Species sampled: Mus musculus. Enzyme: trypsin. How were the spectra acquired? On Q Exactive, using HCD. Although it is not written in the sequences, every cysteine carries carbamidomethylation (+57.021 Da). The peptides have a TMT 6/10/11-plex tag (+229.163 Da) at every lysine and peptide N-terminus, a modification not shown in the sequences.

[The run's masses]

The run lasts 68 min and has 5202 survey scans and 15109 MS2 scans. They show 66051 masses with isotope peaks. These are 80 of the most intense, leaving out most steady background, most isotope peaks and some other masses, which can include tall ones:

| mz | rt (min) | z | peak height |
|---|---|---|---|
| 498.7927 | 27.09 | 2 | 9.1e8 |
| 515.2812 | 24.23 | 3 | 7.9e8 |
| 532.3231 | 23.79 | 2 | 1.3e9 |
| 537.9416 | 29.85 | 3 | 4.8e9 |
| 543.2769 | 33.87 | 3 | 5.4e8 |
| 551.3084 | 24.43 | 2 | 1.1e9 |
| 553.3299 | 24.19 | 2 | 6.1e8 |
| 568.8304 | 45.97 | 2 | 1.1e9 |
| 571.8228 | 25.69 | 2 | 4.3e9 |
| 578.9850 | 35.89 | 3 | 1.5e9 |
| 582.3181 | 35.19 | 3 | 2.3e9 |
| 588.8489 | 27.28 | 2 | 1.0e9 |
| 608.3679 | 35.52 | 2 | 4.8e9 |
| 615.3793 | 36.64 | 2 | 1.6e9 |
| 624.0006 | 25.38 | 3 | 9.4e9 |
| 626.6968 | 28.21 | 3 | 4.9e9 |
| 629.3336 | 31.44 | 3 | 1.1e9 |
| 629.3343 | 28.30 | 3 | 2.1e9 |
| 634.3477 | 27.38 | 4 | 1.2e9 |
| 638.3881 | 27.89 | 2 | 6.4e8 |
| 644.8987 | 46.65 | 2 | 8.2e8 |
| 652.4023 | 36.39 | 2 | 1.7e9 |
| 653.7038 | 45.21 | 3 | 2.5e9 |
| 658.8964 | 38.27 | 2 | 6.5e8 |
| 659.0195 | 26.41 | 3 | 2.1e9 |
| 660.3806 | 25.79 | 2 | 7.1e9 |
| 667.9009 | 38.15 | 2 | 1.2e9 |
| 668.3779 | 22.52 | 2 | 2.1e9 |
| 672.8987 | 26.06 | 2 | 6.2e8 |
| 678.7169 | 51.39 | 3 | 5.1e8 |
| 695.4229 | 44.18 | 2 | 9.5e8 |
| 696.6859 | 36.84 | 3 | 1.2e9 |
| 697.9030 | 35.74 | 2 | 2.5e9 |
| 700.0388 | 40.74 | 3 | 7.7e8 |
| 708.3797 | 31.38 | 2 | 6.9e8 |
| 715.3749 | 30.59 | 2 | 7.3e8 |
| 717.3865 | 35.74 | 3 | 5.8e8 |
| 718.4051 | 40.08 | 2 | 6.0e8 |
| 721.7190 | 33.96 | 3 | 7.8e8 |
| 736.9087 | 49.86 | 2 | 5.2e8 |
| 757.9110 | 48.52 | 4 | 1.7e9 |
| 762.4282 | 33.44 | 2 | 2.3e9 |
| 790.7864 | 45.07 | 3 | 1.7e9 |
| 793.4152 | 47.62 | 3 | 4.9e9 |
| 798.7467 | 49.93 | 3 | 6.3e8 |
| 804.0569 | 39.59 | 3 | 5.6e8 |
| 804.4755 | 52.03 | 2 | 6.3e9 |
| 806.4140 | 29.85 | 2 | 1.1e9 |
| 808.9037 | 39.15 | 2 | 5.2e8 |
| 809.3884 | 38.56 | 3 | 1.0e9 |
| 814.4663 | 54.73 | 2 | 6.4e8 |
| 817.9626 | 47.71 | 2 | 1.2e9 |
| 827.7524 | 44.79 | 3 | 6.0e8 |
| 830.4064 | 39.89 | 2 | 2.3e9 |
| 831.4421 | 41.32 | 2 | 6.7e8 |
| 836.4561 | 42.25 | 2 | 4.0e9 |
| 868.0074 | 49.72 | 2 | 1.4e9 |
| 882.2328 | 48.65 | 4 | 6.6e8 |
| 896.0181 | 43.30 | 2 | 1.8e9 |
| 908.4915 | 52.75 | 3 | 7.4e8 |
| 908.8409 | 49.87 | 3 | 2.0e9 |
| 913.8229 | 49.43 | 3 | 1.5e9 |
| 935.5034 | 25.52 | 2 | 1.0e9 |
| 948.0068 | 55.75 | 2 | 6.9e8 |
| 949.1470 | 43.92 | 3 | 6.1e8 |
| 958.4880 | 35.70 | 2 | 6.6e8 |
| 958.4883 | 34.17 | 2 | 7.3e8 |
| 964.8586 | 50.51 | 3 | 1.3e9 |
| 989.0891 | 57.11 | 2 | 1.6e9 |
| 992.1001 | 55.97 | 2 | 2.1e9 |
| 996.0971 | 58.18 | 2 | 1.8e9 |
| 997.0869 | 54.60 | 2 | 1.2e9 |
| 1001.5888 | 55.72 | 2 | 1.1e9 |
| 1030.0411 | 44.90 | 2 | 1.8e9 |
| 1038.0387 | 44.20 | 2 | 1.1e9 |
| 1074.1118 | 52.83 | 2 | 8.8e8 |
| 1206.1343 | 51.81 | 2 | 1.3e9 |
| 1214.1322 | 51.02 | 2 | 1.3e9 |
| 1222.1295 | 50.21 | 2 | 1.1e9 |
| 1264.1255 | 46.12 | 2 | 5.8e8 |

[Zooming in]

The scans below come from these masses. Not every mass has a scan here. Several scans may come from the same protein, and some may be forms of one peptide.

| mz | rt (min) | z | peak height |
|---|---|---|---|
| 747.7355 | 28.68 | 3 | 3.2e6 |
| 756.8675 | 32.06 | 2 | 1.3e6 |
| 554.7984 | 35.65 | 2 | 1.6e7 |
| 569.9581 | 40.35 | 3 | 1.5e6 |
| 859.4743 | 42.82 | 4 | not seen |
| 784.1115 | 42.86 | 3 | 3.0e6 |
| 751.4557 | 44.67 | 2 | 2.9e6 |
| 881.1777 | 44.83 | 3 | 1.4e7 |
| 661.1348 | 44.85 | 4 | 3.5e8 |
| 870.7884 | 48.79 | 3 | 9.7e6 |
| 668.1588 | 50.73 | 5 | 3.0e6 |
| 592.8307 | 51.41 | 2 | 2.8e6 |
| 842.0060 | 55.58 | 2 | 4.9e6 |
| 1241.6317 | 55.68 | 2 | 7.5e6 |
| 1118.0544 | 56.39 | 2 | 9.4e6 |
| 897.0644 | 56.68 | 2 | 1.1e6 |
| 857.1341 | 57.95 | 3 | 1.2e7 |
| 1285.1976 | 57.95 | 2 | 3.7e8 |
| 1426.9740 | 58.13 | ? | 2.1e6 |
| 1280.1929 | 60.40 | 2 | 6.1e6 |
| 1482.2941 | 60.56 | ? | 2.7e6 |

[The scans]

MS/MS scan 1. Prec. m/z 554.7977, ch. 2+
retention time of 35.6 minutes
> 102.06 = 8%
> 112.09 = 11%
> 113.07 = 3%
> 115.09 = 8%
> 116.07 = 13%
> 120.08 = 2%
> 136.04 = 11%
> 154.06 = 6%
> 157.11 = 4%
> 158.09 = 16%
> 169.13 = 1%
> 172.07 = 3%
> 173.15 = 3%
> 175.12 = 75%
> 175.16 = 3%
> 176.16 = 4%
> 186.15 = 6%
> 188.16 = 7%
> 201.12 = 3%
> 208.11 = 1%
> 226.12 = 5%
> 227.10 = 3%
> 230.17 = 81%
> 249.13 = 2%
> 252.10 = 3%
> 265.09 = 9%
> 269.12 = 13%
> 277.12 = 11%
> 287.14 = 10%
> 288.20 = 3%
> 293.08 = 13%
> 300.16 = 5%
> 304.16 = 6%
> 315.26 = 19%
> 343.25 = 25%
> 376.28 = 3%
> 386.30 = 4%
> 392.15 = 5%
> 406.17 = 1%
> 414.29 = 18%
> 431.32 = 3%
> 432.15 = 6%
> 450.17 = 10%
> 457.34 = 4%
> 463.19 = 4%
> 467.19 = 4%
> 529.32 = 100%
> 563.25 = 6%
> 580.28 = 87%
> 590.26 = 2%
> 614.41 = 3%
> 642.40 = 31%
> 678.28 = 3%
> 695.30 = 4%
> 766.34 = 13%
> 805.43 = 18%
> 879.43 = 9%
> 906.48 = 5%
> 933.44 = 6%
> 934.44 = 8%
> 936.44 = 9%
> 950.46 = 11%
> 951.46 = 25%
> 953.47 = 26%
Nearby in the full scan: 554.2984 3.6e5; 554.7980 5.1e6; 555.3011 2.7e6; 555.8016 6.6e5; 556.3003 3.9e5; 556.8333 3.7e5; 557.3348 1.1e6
Explained peaks: Imm-E = 102.06, Imm-R-NH3 = 112.09, y1-H2O = 157.11, y1-NH3 = 158.09, y1 = 175.12, tag ion = 230.17, LM(+31.99)-CO internal = 249.13, M(+31.99)E-CO internal = 265.09, LM(+31.99) internal = 277.12, y2-NH3 = 287.14, M(+31.99)E internal = 293.08, ADL internal = 300.16, y2 = 304.16, a1 = 315.26, b1 = 343.25, a2 = 386.30, DLM(+31.99) internal = 392.15, LM(+31.99)E internal = 406.17, b2 = 414.29, y3-NH3 = 450.17, ADLM(+31.99) internal = 463.19, y3 = 467.19, b3 = 529.32, y4-NH3 = 563.25, y4 = 580.28, a4 = 614.41, b4 = 642.40, y5-NH3 = 678.28, y5 = 695.30, y6 = 766.34, b5 = 805.43
Proposed sequence: LADLM(+31.99)ER (90%)
Source protein: Aldehyde dehydrogenase 1A1 (Aldh1a1, P24549) (or a close relative)

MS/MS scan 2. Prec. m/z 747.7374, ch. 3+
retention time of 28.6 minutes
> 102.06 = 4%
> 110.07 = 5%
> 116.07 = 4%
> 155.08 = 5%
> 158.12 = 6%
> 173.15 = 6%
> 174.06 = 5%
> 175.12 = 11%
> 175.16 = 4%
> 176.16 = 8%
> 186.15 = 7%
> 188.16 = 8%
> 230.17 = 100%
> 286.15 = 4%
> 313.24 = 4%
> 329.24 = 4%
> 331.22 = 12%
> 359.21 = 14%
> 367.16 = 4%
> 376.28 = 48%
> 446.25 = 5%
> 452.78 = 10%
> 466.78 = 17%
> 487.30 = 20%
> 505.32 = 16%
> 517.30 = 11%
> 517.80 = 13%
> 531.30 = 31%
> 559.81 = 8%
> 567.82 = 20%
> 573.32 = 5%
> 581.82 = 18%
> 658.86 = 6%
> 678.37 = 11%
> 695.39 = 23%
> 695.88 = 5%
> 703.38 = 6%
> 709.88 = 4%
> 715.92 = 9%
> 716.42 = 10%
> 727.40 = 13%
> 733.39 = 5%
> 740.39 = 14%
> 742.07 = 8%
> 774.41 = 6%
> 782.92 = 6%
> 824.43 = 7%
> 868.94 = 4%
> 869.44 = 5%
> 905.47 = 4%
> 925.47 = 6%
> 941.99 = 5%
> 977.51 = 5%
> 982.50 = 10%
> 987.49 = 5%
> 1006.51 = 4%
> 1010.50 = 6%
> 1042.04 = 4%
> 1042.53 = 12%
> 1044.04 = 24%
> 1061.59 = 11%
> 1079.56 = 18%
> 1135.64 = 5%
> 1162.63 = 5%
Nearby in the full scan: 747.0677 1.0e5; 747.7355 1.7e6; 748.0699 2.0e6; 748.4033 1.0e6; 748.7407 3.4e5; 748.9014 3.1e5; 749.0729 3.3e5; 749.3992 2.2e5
Explained peaks: Imm-E = 102.06, PG internal = 155.08, tag ion = 230.17, a1 = 331.22, b1 = 359.21, y1 = 376.28, b2 = 446.25, b4^2+ = 466.78, y2 = 505.32, b5^2+ = 531.30, b6^2+ = 581.82, b8^2+ = 658.86, y3-NH3 = 678.37, y3 = 695.39, SKEE internal = 703.38, y4 = 824.43, b11^2+ = 868.94, b11^2+ 13C = 869.44, y12^2+ = 941.99, y6 = 982.50, b5 = 1061.59, y7 = 1079.56, b6 = 1162.63
Proposed sequence: ESKEETPGTEW(+3.99)EK (90%)
Source protein: Clathrin light chain B (Cltb, Q6IRU5)

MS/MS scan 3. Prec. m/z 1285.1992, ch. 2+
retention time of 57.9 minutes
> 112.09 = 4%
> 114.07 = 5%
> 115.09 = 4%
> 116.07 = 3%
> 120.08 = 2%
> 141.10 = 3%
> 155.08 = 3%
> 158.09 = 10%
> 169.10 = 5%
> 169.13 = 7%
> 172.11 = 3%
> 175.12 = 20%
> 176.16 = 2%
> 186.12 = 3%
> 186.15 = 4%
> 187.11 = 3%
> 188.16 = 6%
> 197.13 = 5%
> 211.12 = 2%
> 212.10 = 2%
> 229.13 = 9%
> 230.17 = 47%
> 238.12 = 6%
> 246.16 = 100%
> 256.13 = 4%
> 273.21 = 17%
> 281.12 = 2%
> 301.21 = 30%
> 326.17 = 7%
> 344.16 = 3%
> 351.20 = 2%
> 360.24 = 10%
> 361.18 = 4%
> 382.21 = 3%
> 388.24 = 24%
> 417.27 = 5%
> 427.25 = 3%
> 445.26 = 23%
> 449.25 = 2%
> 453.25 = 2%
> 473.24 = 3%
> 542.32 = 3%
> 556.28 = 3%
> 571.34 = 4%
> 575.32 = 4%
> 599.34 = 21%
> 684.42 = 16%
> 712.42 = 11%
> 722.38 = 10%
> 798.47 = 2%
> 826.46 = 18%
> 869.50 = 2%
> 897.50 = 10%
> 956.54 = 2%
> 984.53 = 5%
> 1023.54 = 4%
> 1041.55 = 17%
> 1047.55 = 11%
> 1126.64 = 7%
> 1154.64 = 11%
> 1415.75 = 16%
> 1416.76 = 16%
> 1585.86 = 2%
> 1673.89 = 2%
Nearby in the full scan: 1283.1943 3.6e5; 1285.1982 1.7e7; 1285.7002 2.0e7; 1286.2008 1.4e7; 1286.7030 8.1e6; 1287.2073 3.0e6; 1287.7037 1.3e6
Explained peaks: Imm-R-NH3 = 112.09, Imm-F = 120.08, PA-CO internal = 141.10, GP internal = 155.08, y1-NH3 = 158.09, PA internal = 169.10, PV-CO internal = 169.13, y1 = 175.12, PV internal = 197.13, GPG internal = 212.10, y2-NH3 = 229.13, tag ion = 230.17, PAS-H2O internal = 238.12, y2 = 246.16, PAS internal = 256.13, a1 = 273.21, b1 = 301.21, PVE internal = 326.17, y3-NH3 = 344.16, a2 = 360.24, y3 = 361.18, PGLN internal = 382.21, b2 = 388.24, a3 = 417.27, b3-H2O = 427.25, b3 = 445.26, PGLNA internal = 453.25, PVEF internal = 473.24, b4 = 542.32, a5 = 571.34, y5 = 575.32, b5 = 599.34, a6 = 684.42, b6 = 712.42, y6 = 722.38, a7 = 798.47, b7 = 826.46, a8 = 869.50, b8 = 897.50, a9 = 956.54, b9 = 984.53, b10-H2O = 1023.54, b10 = 1041.55, y9 = 1047.55, a11 = 1126.64, b11 = 1154.64, y13 = 1415.75, y13 13C = 1416.76, y15 = 1585.86
Proposed sequence: ASGPGLNASGIPASLPVEFTIDAR (99%)
Source protein: Filamin-C (Flnc, Q8VHX6)

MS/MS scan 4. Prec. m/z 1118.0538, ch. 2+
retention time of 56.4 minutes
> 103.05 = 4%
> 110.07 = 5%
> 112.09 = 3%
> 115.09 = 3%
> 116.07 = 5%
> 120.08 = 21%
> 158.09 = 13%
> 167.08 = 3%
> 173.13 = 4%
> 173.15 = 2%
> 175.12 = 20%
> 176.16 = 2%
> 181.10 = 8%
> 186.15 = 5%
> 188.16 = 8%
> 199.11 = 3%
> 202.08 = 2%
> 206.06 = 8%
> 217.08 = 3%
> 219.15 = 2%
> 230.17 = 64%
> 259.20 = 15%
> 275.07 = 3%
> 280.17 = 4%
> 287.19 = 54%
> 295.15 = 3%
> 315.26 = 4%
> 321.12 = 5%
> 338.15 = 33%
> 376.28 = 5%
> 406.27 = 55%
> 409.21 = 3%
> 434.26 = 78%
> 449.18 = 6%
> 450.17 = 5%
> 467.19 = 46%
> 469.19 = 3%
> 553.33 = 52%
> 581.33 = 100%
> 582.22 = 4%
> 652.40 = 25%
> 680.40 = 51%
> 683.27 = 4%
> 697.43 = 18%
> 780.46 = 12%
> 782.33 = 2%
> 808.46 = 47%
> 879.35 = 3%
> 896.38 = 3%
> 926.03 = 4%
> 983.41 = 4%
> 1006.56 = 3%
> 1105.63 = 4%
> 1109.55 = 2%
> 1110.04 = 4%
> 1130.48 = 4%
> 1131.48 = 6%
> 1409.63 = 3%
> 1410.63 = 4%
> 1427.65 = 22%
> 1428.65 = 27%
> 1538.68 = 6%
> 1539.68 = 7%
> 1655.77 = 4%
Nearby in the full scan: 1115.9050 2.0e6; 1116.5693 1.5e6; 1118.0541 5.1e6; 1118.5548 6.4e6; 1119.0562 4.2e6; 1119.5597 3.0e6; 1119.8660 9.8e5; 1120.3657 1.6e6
Explained peaks: Imm-R-NH3 = 112.09, Imm-F = 120.08, y1-NH3 = 158.09, y1 = 175.12, PT-H2O internal = 181.10, PT internal = 199.11, SN internal = 202.08, TD internal = 217.08, tag ion = 230.17, a1 = 259.20, b1 = 287.19, FF internal = 295.15, y2-NH3 = 321.12, y2 = 338.15, a2 = 406.27, b2 = 434.26, y3-H2O = 449.18, y3-NH3 = 450.17, y3 = 467.19, a3 = 553.33, b3 = 581.33, y4 = 582.22, a4 = 652.40, b4 = 680.40, y5 = 683.27, a5 = 780.46, y6 = 782.33, b5 = 808.46, y7-NH3 = 879.35, y7 = 896.38, y8 = 983.41, b7 = 1006.56, b8 = 1105.63, p-NH3^2+ = 1109.55, p-NH3^2+ 13C = 1110.04, y9 = 1130.48, y12-H2O = 1409.63, y12-NH3 = 1410.63, y12 = 1427.65, y12 13C = 1428.65, y13-NH3 = 1538.68, y13-NH3 13C = 1539.68
Proposed sequence: GFFVQPTVFSNVTDEM(+31.99)R (90%)
Source protein: Aldehyde dehydrogenase 1A1 (Aldh1a1, P24549) (or a close relative)

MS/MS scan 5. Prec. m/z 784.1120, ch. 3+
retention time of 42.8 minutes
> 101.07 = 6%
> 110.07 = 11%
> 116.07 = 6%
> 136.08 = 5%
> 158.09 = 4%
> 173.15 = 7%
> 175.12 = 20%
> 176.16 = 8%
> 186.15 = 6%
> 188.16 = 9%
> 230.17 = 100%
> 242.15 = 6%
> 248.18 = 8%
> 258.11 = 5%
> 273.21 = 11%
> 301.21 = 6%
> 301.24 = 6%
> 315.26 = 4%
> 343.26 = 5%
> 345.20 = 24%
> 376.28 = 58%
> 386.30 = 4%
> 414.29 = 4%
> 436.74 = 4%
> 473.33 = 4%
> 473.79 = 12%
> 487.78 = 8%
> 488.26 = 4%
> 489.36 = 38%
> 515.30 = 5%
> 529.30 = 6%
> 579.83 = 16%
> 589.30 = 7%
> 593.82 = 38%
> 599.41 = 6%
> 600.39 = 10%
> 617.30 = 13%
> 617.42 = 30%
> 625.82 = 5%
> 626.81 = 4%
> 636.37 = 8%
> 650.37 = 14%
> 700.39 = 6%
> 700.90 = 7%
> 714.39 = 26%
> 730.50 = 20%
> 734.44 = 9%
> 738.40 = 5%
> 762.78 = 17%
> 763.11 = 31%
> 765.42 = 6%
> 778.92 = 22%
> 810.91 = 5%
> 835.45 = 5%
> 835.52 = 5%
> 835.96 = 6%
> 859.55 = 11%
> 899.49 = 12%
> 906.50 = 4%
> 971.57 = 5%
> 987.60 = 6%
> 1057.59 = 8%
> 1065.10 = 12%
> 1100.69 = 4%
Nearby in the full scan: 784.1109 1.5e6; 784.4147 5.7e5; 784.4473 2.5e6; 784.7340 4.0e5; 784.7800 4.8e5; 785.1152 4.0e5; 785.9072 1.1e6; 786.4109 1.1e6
Explained peaks: Imm-Q = 101.07, tag ion = 230.17, b1 = 345.20, y1 = 376.28, b4^2+ = 487.78, b2 = 488.26, y2 = 489.36, a3 = 589.30, y3-H2O = 599.41, y3-NH3 = 600.39, b3 = 617.30, y3 = 617.42, b6^2+ = 625.82, y4 = 730.50, p-CH4SO^3+ = 762.78, p-CH4SO^3+ 13C = 763.11, b9^2+ = 810.91, y5 = 859.55, y6 = 987.60, b5-CH4SO = 1057.59, y7 = 1100.69
Proposed sequence: DE(+14.02)EKM(+15.99)ELQEIQLK (45%); alternatively DE(+14.02)EKM(+15.99)EIQEIQLK (45%); alternatively other (10%)
Source protein: Tropomyosin alpha-1 chain (Tpm1, P58771) (or a close relative)

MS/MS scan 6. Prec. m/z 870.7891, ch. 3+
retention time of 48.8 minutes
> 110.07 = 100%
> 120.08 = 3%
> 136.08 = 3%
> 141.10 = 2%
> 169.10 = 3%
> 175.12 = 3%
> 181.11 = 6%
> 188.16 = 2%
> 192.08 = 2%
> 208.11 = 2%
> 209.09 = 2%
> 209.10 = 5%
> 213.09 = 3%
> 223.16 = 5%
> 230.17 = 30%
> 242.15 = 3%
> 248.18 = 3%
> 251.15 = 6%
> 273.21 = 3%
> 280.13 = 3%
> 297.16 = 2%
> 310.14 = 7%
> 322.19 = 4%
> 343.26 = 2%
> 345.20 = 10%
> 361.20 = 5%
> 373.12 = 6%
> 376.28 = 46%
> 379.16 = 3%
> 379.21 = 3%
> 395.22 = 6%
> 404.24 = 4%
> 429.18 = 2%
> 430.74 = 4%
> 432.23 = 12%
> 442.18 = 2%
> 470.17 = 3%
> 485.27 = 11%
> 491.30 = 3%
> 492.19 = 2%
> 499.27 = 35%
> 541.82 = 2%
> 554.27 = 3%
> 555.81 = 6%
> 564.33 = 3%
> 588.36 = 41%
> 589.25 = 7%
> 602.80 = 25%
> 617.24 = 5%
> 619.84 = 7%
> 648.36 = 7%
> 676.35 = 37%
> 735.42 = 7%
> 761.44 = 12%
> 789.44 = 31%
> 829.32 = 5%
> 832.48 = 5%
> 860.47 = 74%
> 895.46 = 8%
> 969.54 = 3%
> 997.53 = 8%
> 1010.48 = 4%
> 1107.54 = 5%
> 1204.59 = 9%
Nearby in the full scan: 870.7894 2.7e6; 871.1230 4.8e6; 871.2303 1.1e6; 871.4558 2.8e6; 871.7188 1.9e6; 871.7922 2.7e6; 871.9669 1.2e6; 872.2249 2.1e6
Explained peaks: Imm-H = 110.07, Imm-F = 120.08, PA-CO internal = 141.10, PA internal = 169.10, AH-CO internal = 181.11, AH internal = 209.10, PD internal = 213.09, HI-CO internal = 223.16, tag ion = 230.17, IQ internal = 242.15, HI internal = 251.15, QPA internal = 297.16, PPD internal = 310.14, IAH internal = 322.19, b1 = 345.20, PDC internal = 373.12, y1 = 376.28, HIQ internal = 379.21, a2 = 404.24, b2 = 432.23, PPDC internal = 470.17, y2 = 491.30, b7^2+ = 499.27, y7^2+ = 554.27, b8^2+ = 555.81, y3 = 588.36, y8^2+ = 602.80, PPDCF internal = 617.24, b9^2+ = 619.84, a4 = 648.36, b4 = 676.35, y4 = 735.42, a5 = 761.44, b5 = 789.44, a6 = 832.48, b6 = 860.47, y5 = 895.46, a7 = 969.54, b7 = 997.53, y6 = 1010.48, y7 = 1107.54, y8 = 1204.59
Proposed sequence: DSPFIAHIQPAPPDCFPDK (99%)
Source protein: Filamin-C (Flnc, Q8VHX6)

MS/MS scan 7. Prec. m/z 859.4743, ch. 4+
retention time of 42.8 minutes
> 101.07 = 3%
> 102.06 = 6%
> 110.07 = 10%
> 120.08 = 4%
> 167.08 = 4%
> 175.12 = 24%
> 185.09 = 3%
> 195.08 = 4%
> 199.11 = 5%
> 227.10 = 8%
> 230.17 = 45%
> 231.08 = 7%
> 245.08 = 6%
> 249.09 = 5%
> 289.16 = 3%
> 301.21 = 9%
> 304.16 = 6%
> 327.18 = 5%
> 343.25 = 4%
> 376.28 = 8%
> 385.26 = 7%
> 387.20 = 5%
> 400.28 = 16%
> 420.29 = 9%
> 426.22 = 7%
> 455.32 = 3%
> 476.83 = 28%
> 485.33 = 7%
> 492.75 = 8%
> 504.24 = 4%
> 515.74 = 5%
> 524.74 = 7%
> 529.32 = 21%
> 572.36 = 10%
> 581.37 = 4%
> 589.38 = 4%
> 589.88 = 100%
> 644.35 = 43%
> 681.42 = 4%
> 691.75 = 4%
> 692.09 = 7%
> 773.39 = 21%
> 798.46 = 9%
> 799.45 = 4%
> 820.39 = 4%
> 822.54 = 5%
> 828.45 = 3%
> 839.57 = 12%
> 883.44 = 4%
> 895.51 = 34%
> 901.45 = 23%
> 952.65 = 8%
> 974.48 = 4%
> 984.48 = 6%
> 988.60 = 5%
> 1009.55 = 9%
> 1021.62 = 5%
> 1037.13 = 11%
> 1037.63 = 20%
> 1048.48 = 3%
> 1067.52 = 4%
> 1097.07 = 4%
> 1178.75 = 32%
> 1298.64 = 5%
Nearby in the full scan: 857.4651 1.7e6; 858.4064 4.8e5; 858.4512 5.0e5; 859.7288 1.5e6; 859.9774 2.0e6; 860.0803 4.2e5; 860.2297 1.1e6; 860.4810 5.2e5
Explained peaks: Imm-Q = 101.07, Imm-E = 102.06, y1 = 175.12, PE-CO internal = 199.11, PE internal = 227.10, tag ion = 230.17, M(+15.99)T-H2O internal = 231.08, ED internal = 245.08, M(+15.99)T internal = 249.09, b1 = 301.21, y3 = 385.26, b2 = 400.28, y5^2+ = 420.29, PK internal = 455.32, y6^2+ = 476.83, b3 = 529.32, KVD internal = 572.36, y8-NH3^2+ = 581.37, y8^2+ = 589.88, b4 = 644.35, PPEK internal = 681.42, y14^3+ = 691.75, y14^3+ 13C = 692.09, b5 = 773.39, PEKVD internal = 798.46, y5-NH3 = 822.54, y5 = 839.57, b6-H2O = 883.44, PPEKVD internal = 895.51, b6 = 901.45, y6 = 952.65, b7-CH4SO = 984.48, y13^2+ = 988.60, y14^2+ = 1037.13, y14^2+ 13C = 1037.63, b7 = 1048.48, y8 = 1178.75, b10-CH4SO = 1298.64
Proposed sequence: AVEDEQM(+15.99)TVNPPEKVDPELPKPLR (99%)
Source protein: Nestin (Nes, Q6P5H2)

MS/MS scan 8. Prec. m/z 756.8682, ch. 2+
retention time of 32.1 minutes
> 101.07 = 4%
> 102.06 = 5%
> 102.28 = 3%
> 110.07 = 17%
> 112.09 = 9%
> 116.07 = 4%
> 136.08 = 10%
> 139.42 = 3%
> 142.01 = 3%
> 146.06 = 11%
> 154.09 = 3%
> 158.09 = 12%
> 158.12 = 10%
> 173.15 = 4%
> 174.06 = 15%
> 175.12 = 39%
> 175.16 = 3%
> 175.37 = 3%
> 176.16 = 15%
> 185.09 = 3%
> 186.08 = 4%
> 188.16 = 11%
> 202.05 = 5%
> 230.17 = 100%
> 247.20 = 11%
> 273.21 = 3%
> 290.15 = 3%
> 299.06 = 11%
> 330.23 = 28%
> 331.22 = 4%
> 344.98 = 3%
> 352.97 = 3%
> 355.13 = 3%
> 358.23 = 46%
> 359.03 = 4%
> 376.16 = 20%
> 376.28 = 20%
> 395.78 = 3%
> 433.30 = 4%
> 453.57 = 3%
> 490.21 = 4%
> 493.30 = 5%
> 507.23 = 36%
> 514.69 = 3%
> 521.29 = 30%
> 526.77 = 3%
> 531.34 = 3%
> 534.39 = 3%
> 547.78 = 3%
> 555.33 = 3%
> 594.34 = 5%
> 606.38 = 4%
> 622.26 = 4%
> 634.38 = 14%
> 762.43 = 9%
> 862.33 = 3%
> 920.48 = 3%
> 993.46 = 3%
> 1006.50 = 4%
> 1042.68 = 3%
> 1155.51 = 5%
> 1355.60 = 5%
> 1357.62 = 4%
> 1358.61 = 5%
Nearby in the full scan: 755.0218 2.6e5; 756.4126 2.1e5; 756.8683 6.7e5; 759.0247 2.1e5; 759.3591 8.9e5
Explained peaks: Imm-Q = 101.07, Imm-E = 102.06, Imm-R-NH3 = 112.09, Imm-Y = 136.08, y1-NH3 = 158.09, y1 = 175.12, tag ion = 230.17, a1 = 330.23, b1 = 358.23, y2-NH3 = 376.16, y3-NH3 = 490.21, a2 = 493.30, y3 = 507.23, b2 = 521.29, a3 = 606.38, y4 = 622.26, b3 = 634.38, b4 = 762.43, y6-NH3 = 862.33, b6 = 1006.50, y8 = 1155.51
Proposed sequence: QYIQEDNW(+31.99)R (90%)
Source protein: Ubiquitin carboxyl-terminal hydrolase 28 (Usp28, Q5I043)

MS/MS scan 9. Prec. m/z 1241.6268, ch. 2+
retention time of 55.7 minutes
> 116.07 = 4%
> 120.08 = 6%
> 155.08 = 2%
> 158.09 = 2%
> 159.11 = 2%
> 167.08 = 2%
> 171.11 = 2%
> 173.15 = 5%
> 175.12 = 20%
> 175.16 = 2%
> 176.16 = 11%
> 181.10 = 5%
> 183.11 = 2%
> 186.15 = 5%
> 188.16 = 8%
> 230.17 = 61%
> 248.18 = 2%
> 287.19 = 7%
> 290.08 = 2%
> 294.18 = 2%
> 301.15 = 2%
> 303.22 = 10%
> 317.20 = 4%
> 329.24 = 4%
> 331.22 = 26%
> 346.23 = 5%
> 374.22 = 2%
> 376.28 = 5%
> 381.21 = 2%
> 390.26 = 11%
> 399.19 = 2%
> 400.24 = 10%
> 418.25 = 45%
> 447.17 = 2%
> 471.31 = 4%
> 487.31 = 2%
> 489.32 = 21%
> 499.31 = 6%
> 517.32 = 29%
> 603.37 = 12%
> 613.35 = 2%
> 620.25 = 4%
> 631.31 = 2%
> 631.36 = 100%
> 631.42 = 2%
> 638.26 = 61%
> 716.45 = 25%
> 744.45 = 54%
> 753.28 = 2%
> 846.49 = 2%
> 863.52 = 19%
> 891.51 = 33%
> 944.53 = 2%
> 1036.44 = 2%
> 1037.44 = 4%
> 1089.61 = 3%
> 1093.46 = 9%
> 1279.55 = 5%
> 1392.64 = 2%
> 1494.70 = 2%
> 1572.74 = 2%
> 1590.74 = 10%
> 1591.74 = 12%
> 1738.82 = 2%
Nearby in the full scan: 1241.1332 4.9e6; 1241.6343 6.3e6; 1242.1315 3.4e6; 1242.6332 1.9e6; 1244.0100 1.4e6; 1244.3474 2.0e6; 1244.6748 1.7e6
Explained peaks: Imm-F = 120.08, GP internal = 155.08, y1-NH3 = 158.09, y1 = 175.12, tag ion = 230.17, CE internal = 290.08, SVN internal = 301.15, a1 = 303.22, b1 = 331.22, a2 = 390.26, PSVD internal = 399.19, b2-H2O = 400.24, b2 = 418.25, y3-NH3 = 447.17, a3 = 489.32, b3-H2O = 499.31, b3 = 517.32, a4 = 603.37, b4-H2O = 613.35, y5-H2O = 620.25, b4 = 631.36, y5 = 638.26, a5 = 716.45, b5 = 744.45, y6 = 753.28, a6 = 863.52, b6 = 891.51, y9 = 1036.44, y9 13C = 1037.44, b8 = 1089.61, y10 = 1093.46, y12 = 1279.55, y13 = 1392.64, y15-H2O = 1572.74, y15 = 1590.74, y15 13C = 1591.74
Proposed sequence: TSVNLFPTISVGPSVDSSCER picked at isotope +1 (90%)
Source protein: FH1/FH2 domain-containing protein 1 (Fhod1, Q6P9Q4)

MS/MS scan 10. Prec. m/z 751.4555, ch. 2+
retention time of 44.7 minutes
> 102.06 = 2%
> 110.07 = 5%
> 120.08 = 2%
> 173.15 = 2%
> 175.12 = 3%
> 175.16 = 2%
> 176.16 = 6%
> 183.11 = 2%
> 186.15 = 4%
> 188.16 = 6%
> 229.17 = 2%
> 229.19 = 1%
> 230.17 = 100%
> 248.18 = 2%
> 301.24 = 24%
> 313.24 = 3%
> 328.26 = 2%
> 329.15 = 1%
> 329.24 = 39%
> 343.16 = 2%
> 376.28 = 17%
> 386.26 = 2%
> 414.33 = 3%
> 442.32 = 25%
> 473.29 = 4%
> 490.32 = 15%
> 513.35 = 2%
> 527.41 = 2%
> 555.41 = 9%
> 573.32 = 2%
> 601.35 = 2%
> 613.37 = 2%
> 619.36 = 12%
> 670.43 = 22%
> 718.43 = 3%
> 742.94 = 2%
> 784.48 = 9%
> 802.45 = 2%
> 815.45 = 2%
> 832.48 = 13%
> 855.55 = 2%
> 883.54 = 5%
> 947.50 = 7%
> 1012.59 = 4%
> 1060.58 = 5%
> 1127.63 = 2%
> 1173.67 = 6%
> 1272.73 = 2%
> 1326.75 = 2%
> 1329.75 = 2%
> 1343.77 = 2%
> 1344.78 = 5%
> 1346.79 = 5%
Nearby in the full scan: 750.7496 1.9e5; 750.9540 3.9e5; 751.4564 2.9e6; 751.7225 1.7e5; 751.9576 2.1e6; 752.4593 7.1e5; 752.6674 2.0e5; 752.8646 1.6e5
Explained peaks: Imm-E = 102.06, tag ion = 230.17, a1 = 301.24, DNV internal = 329.15, b1 = 329.24, LDN internal = 343.16, y1 = 376.28, a2 = 414.33, b2 = 442.32, y2-NH3 = 473.29, y2 = 490.32, a3 = 527.41, b3 = 555.41, y3-H2O = 601.35, y3 = 619.36, b4 = 670.43, y4 = 718.43, p-NH3^2+ = 742.94, b5 = 784.48, y5-NH3 = 815.45, y5 = 832.48, a6 = 855.55, b6 = 883.54, y6 = 947.50, b7 = 1012.59, y7 = 1060.58, y8 = 1173.67
Proposed sequence: VLLDNVENK (99%)
Source protein: Ubiquitin carboxyl-terminal hydrolase 7 (Usp7, Q6A4J8)

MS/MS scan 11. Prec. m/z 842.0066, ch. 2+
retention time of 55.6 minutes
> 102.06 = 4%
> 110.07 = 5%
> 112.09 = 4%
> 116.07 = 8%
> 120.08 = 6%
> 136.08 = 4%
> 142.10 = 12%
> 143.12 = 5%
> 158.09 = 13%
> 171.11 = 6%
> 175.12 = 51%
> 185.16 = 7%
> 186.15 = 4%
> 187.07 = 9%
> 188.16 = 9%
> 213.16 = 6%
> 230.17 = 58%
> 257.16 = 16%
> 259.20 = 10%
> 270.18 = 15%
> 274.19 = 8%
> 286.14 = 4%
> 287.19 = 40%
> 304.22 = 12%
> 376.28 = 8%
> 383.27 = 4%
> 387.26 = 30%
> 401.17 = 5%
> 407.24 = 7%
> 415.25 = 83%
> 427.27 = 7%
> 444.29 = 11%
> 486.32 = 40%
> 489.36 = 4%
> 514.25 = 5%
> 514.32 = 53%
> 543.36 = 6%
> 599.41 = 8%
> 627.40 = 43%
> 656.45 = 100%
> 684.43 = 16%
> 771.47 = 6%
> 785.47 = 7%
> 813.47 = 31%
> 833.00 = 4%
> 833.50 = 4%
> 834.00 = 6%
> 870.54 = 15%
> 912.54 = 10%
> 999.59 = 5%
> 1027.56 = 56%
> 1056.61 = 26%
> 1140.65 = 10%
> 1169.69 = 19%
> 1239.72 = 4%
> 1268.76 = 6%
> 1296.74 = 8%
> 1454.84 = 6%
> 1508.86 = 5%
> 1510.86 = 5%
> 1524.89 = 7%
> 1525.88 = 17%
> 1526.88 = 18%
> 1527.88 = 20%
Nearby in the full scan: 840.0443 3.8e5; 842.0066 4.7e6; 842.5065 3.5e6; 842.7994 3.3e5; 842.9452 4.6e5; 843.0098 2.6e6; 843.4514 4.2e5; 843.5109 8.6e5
Explained peaks: Imm-E = 102.06, Imm-R-NH3 = 112.09, LG-CO internal = 143.12, y1-NH3 = 158.09, LG internal = 171.11, y1 = 175.12, VL-CO internal = 185.16, GE internal = 187.07, VL internal = 213.16, tag ion = 230.17, y2-NH3 = 257.16, a1 = 259.20, VLG internal = 270.18, y2 = 274.19, GEV internal = 286.14, b1 = 287.19, LVGI internal = 383.27, a2 = 387.26, GEVD internal = 401.17, b2 = 415.25, y4-NH3 = 427.27, y4 = 444.29, a3 = 486.32, b3 = 514.32, y5 = 543.36, a4 = 599.41, b4 = 627.40, y6 = 656.45, b5 = 684.43, y7 = 771.47, a6 = 785.47, b6 = 813.47, p-H2O^2+ = 833.00, p-NH3^2+ = 833.50, p-NH3^2+ 13C = 834.00, y8 = 870.54, b7 = 912.54, y9 = 999.59, b8 = 1027.56, y10 = 1056.61, b9 = 1140.65, y11 = 1169.69, b10 = 1239.72, y12 = 1268.76, b11 = 1296.74
Proposed sequence: GQVLGEVDLVGIVR (99%)
Source protein: Surfeit locus protein 1 (Surf1, P09925)

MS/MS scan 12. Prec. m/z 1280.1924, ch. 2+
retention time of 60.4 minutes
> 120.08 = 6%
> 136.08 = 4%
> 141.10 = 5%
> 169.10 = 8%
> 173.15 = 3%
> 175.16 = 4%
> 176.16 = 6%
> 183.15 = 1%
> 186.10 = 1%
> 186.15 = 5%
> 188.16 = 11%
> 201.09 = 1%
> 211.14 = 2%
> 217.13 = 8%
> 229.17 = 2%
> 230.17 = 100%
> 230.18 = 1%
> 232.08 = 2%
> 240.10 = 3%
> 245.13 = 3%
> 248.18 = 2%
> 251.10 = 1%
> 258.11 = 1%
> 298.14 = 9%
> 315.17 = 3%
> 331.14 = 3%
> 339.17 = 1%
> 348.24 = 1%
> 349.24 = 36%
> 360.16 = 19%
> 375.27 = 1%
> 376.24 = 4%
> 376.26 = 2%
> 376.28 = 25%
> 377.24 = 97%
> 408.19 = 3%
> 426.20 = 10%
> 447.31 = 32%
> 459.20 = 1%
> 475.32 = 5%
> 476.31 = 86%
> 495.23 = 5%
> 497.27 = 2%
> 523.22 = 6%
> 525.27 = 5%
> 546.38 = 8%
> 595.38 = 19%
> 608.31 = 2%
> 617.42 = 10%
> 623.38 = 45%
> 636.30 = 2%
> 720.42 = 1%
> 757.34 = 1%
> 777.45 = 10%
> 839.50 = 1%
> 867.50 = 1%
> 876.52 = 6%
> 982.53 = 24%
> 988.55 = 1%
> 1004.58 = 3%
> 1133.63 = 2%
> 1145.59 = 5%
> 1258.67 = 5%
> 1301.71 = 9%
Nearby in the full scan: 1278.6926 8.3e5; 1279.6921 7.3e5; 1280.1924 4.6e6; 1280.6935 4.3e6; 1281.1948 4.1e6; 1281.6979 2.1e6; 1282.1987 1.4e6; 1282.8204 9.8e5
Explained peaks: Imm-F = 120.08, Imm-Y = 136.08, PA-CO internal = 141.10, PA internal = 169.10, LP-CO internal = 183.15, AE internal = 201.09, LP internal = 211.14, FP-CO internal = 217.13, tag ion = 230.17, CA internal = 232.08, EQ-H2O internal = 240.10, FP internal = 245.13, EQ internal = 258.11, PAE internal = 298.14, VCA internal = 331.14, a1 = 349.24, PFD internal = 360.16, y1 = 376.28, b1 = 377.24, PAEQ internal = 426.20, y2 = 447.31, QVCA internal = 459.20, b2 = 476.31, PFDY internal = 523.22, PAEQV internal = 525.27, y3 = 546.38, a3 = 595.38, y4 = 617.42, b3 = 623.38, PFDYL internal = 636.30, b4 = 720.42, y5 = 777.45, a5 = 839.50, b5 = 867.50, y6 = 876.52, b6 = 982.53, y7 = 1004.58, y8 = 1133.63, b7 = 1145.59, b8 = 1258.67, y10 = 1301.71
Proposed sequence: FVFPFDYLPAEQVCAVAK (99%)
Source protein: Dysferlin (Dysf, Q9ESD7)

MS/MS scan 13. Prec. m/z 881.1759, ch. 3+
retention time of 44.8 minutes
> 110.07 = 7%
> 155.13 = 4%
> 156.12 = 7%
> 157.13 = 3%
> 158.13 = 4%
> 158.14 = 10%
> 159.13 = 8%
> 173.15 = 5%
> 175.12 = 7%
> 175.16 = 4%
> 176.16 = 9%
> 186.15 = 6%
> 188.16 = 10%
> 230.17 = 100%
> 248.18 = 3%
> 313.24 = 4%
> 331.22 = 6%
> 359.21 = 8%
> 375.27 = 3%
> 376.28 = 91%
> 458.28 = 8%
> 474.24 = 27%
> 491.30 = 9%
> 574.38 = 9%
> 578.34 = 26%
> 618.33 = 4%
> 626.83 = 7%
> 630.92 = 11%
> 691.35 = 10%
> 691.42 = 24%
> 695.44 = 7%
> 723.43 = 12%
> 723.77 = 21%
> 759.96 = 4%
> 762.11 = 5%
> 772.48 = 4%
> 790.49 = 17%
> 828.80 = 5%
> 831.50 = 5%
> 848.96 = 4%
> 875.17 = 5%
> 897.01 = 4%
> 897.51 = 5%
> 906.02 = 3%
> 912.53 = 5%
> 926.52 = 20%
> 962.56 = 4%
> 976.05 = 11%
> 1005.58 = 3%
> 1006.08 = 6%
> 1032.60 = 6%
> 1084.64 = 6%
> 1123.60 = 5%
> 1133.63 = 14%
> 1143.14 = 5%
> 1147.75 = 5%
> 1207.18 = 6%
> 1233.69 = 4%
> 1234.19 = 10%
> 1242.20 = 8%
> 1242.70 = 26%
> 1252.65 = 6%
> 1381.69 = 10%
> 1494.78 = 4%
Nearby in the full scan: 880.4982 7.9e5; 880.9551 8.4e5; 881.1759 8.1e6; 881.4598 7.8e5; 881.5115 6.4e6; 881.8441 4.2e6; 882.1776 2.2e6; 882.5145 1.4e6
Explained peaks: tag ion = 230.17, a1 = 331.22, b1 = 359.21, y1 = 376.28, b2 = 474.24, y2 = 491.30, y6^2+ = 574.38, y3 = 578.34, b6^2+ = 626.83, y7^2+ = 630.92, b7^2+ = 691.35, y4 = 691.42, y8^2+ = 695.44, y12^3+ = 723.43, y12^3+ 13C = 723.77, y9^2+ = 759.96, y5-H2O = 772.48, y5 = 790.49, b3 = 831.50, p-H2O^3+ = 875.17, y11-H2O^2+ = 897.01, y11-NH3^2+ = 897.51, y11^2+ = 906.02, b9^2+ = 926.52, b10^2+ = 976.05, b11^2+ = 1032.60, y12^2+ = 1084.64, b5 = 1123.60, b13^2+ = 1133.63, y6 = 1147.75, b6 = 1252.65, b7 = 1381.69, b8 = 1494.78
Proposed sequence: EDKYEEEIKVLSDK (99%)
Source protein: Tropomyosin alpha-1 chain (Tpm1, P58771)

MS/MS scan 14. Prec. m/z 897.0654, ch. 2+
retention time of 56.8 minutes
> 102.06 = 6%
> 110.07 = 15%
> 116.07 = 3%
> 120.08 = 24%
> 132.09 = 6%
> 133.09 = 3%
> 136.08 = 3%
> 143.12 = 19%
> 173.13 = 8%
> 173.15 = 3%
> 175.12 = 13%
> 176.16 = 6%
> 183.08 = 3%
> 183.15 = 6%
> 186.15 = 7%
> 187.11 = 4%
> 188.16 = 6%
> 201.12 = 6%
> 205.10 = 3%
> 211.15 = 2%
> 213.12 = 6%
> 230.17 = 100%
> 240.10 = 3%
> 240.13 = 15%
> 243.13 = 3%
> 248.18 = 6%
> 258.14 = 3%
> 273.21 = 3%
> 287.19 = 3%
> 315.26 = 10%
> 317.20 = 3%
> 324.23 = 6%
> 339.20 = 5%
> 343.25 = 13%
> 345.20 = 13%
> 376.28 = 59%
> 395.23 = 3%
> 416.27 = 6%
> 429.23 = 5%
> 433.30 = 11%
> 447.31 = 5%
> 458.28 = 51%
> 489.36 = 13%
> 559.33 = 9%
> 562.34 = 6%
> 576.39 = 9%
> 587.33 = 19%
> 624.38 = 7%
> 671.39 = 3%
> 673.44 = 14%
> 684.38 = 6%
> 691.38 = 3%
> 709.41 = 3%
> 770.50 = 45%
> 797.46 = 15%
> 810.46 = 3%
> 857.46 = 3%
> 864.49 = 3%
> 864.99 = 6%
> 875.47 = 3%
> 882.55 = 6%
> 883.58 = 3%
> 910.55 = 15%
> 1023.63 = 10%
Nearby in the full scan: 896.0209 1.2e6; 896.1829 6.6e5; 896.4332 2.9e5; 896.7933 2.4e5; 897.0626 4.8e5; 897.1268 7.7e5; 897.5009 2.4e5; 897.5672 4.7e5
Explained peaks: Imm-E = 102.06, SI-CO internal = 173.13, PI-CO internal = 183.15, SI internal = 201.12, PI internal = 211.15, tag ion = 230.17, a1 = 315.26, PIL internal = 324.23, b1 = 343.25, y1 = 376.28, LPPS internal = 395.23, b2 = 458.28, y2 = 489.36, a3 = 559.33, y3 = 576.39, b3 = 587.33, y4 = 673.44, b4 = 684.38, y5 = 770.50, b5 = 797.46, a6 = 882.55, y6 = 883.58, b6 = 910.55, b7 = 1023.63
Proposed sequence: IDEPILLPPSIK (99%)
Source protein: Protein phosphatase Mn(2+)-dependent 1K (Ppm1k, Q8BXN7)

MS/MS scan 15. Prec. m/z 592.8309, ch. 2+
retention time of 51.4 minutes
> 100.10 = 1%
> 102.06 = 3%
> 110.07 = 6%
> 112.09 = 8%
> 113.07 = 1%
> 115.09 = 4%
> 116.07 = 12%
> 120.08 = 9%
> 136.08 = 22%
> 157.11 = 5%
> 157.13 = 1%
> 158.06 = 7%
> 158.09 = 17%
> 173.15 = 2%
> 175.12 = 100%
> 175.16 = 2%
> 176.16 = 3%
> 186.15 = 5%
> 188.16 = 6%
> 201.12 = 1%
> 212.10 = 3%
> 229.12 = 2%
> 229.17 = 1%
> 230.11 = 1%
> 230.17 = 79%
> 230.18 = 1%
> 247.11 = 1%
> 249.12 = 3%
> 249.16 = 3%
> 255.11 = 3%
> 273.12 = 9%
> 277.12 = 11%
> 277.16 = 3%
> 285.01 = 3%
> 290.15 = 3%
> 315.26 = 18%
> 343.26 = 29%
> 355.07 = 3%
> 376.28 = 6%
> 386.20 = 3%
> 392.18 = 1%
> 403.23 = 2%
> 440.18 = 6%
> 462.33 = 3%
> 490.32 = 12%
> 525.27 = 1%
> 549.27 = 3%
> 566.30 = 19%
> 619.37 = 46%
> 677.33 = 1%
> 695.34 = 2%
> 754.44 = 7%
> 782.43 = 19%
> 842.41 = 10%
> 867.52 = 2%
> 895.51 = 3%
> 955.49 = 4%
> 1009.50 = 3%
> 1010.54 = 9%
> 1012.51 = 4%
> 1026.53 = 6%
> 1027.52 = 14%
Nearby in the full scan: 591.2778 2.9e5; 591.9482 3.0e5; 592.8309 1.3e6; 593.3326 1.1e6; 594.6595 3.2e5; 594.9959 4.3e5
Explained peaks: Imm-E = 102.06, Imm-R-NH3 = 112.09, Imm-F = 120.08, Imm-Y = 136.08, y1-H2O = 157.11, y1-NH3 = 158.09, y1 = 175.12, ID-CO internal = 201.12, ID internal = 229.12, tag ion = 230.17, FE-CO internal = 249.12, YI-CO internal = 249.16, y2-NH3 = 273.12, FE internal = 277.12, YI internal = 277.16, y2 = 290.15, a1 = 315.26, b1 = 343.26, y3-NH3 = 386.20, YID internal = 392.18, y3 = 403.23, FEY internal = 440.18, a2 = 462.33, b2 = 490.32, y4-NH3 = 549.27, y4 = 566.30, b3 = 619.37, y5-H2O = 677.33, y5 = 695.34, a4 = 754.44, b4 = 782.43, y6 = 842.41, a5 = 867.52, b5 = 895.51, b6 = 1010.54
Proposed sequence: IFEYIDR (85%); alternatively IFEYLDR (10%)
Source protein: 5'-3' exoribonuclease 2 (Xrn2, Q9DBR1) (or a close relative)

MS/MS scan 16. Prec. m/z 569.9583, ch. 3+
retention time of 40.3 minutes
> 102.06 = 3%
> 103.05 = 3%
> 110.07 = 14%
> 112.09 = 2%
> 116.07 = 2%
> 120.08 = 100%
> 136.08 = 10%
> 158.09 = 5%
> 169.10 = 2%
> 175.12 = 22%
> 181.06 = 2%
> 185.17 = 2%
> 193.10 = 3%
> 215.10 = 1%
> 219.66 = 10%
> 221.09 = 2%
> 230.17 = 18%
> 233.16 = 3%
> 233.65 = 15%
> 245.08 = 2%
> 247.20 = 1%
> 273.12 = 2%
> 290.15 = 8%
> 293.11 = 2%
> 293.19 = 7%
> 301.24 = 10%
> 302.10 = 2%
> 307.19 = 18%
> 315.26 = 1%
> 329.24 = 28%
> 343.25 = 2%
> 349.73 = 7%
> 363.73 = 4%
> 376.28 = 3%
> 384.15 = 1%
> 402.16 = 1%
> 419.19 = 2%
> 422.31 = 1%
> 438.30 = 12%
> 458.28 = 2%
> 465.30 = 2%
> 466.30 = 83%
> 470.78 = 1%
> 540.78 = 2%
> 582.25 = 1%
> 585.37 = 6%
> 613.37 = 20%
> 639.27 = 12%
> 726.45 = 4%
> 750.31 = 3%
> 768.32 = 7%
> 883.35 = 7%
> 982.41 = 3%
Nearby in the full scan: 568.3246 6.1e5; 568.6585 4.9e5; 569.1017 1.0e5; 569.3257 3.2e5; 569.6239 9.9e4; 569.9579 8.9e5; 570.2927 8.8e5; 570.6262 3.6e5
Explained peaks: Imm-E = 102.06, Imm-H = 110.07, Imm-R-NH3 = 112.09, Imm-F = 120.08, Imm-Y = 136.08, y1-NH3 = 158.09, y1 = 175.12, GY-CO internal = 193.10, VD internal = 215.10, GY internal = 221.09, tag ion = 230.17, b2^2+ = 233.65, DE internal = 245.08, y2-NH3 = 273.12, y2 = 290.15, YE internal = 293.11, a1 = 301.24, DEG internal = 302.10, b3^2+ = 307.19, b1 = 329.24, b4^2+ = 363.73, y3-NH3 = 402.16, y3 = 419.19, a2 = 438.30, b2 = 466.30, b6^2+ = 470.78, y4 = 582.25, a3 = 585.37, b3 = 613.37, y5 = 639.27, b4 = 726.45, y6-H2O = 750.31, y6 = 768.32, y7 = 883.35, y8 = 982.41
Proposed sequence: VHFLVDEGYEDR (99%)
Source protein: N-acetyltaurine hydrolase (Pter, Q60866)

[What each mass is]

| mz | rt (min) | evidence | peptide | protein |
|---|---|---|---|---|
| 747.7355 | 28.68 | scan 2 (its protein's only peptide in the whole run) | ESKEETPGTEW(+3.99)EK | Cltb (rests on one peptide) |
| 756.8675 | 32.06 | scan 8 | QYIQEDNW(+31.99)R | Usp28 |
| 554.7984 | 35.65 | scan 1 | LADLM(+31.99)ER | Aldh1a1 (or a close relative) |
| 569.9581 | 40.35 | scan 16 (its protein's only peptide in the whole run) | VHFLVDEGYEDR | Pter (rests on one peptide) |
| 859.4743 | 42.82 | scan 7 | AVEDEQM(+15.99)TVNPPEKVDPELPKPLR | Nes |
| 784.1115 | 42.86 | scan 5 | DE(+14.02)EKM(+15.99)ELQEIQLK (I or L uncertain) | Tpm1 (or a close relative) |
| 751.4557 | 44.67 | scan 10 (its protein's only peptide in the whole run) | VLLDNVENK | Usp7 (rests on one peptide) |
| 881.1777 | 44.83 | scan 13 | EDKYEEEIKVLSDK | Tpm1 |
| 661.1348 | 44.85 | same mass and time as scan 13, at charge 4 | EDKYEEEIKVLSDK | Tpm1 |
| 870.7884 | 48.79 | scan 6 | DSPFIAHIQPAPPDCFPDK | Flnc |
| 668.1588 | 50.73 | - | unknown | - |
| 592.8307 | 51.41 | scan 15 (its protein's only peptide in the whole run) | IFEYIDR | Xrn2 (or a close relative) (rests on one peptide) |
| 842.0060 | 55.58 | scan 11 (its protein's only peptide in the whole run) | GQVLGEVDLVGIVR | Surf1 (rests on one peptide) |
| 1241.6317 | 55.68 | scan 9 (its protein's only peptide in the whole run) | TSVNLFPTISVGPSVDSSCER picked at isotope +1 | Fhod1 (rests on one peptide) |
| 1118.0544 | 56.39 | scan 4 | GFFVQPTVFSNVTDEM(+31.99)R | Aldh1a1 (or a close relative) |
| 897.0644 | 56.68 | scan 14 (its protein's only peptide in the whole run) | IDEPILLPPSIK | Ppm1k (rests on one peptide) |
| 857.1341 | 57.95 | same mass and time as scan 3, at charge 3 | ASGPGLNASGIPASLPVEFTIDAR | Flnc |
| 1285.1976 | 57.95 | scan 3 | ASGPGLNASGIPASLPVEFTIDAR | Flnc |
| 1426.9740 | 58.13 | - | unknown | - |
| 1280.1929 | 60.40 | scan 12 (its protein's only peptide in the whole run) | FVFPFDYLPAEQVCAVAK | Dysf (rests on one peptide) |
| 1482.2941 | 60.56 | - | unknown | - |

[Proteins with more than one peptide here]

- Scans 1 and 4: 2 peptides of Aldehyde dehydrogenase 1A1 (Aldh1a1, P24549). These scans cover residues 92-98 and 379-395 of its 501 residues. Each could also come from a close relative.
- Scans 3 and 6: 2 peptides of Filamin-C (Flnc, Q8VHX6). These scans cover residues 652-670 and 1545-1568 of its 2726 residues.
- Scans 5 and 13: 2 peptides of Tropomyosin alpha-1 chain (Tpm1, P58771). These scans cover residues 137-149 and 218-231 of its 284 residues. 1 of the peptides could also come from a close relative.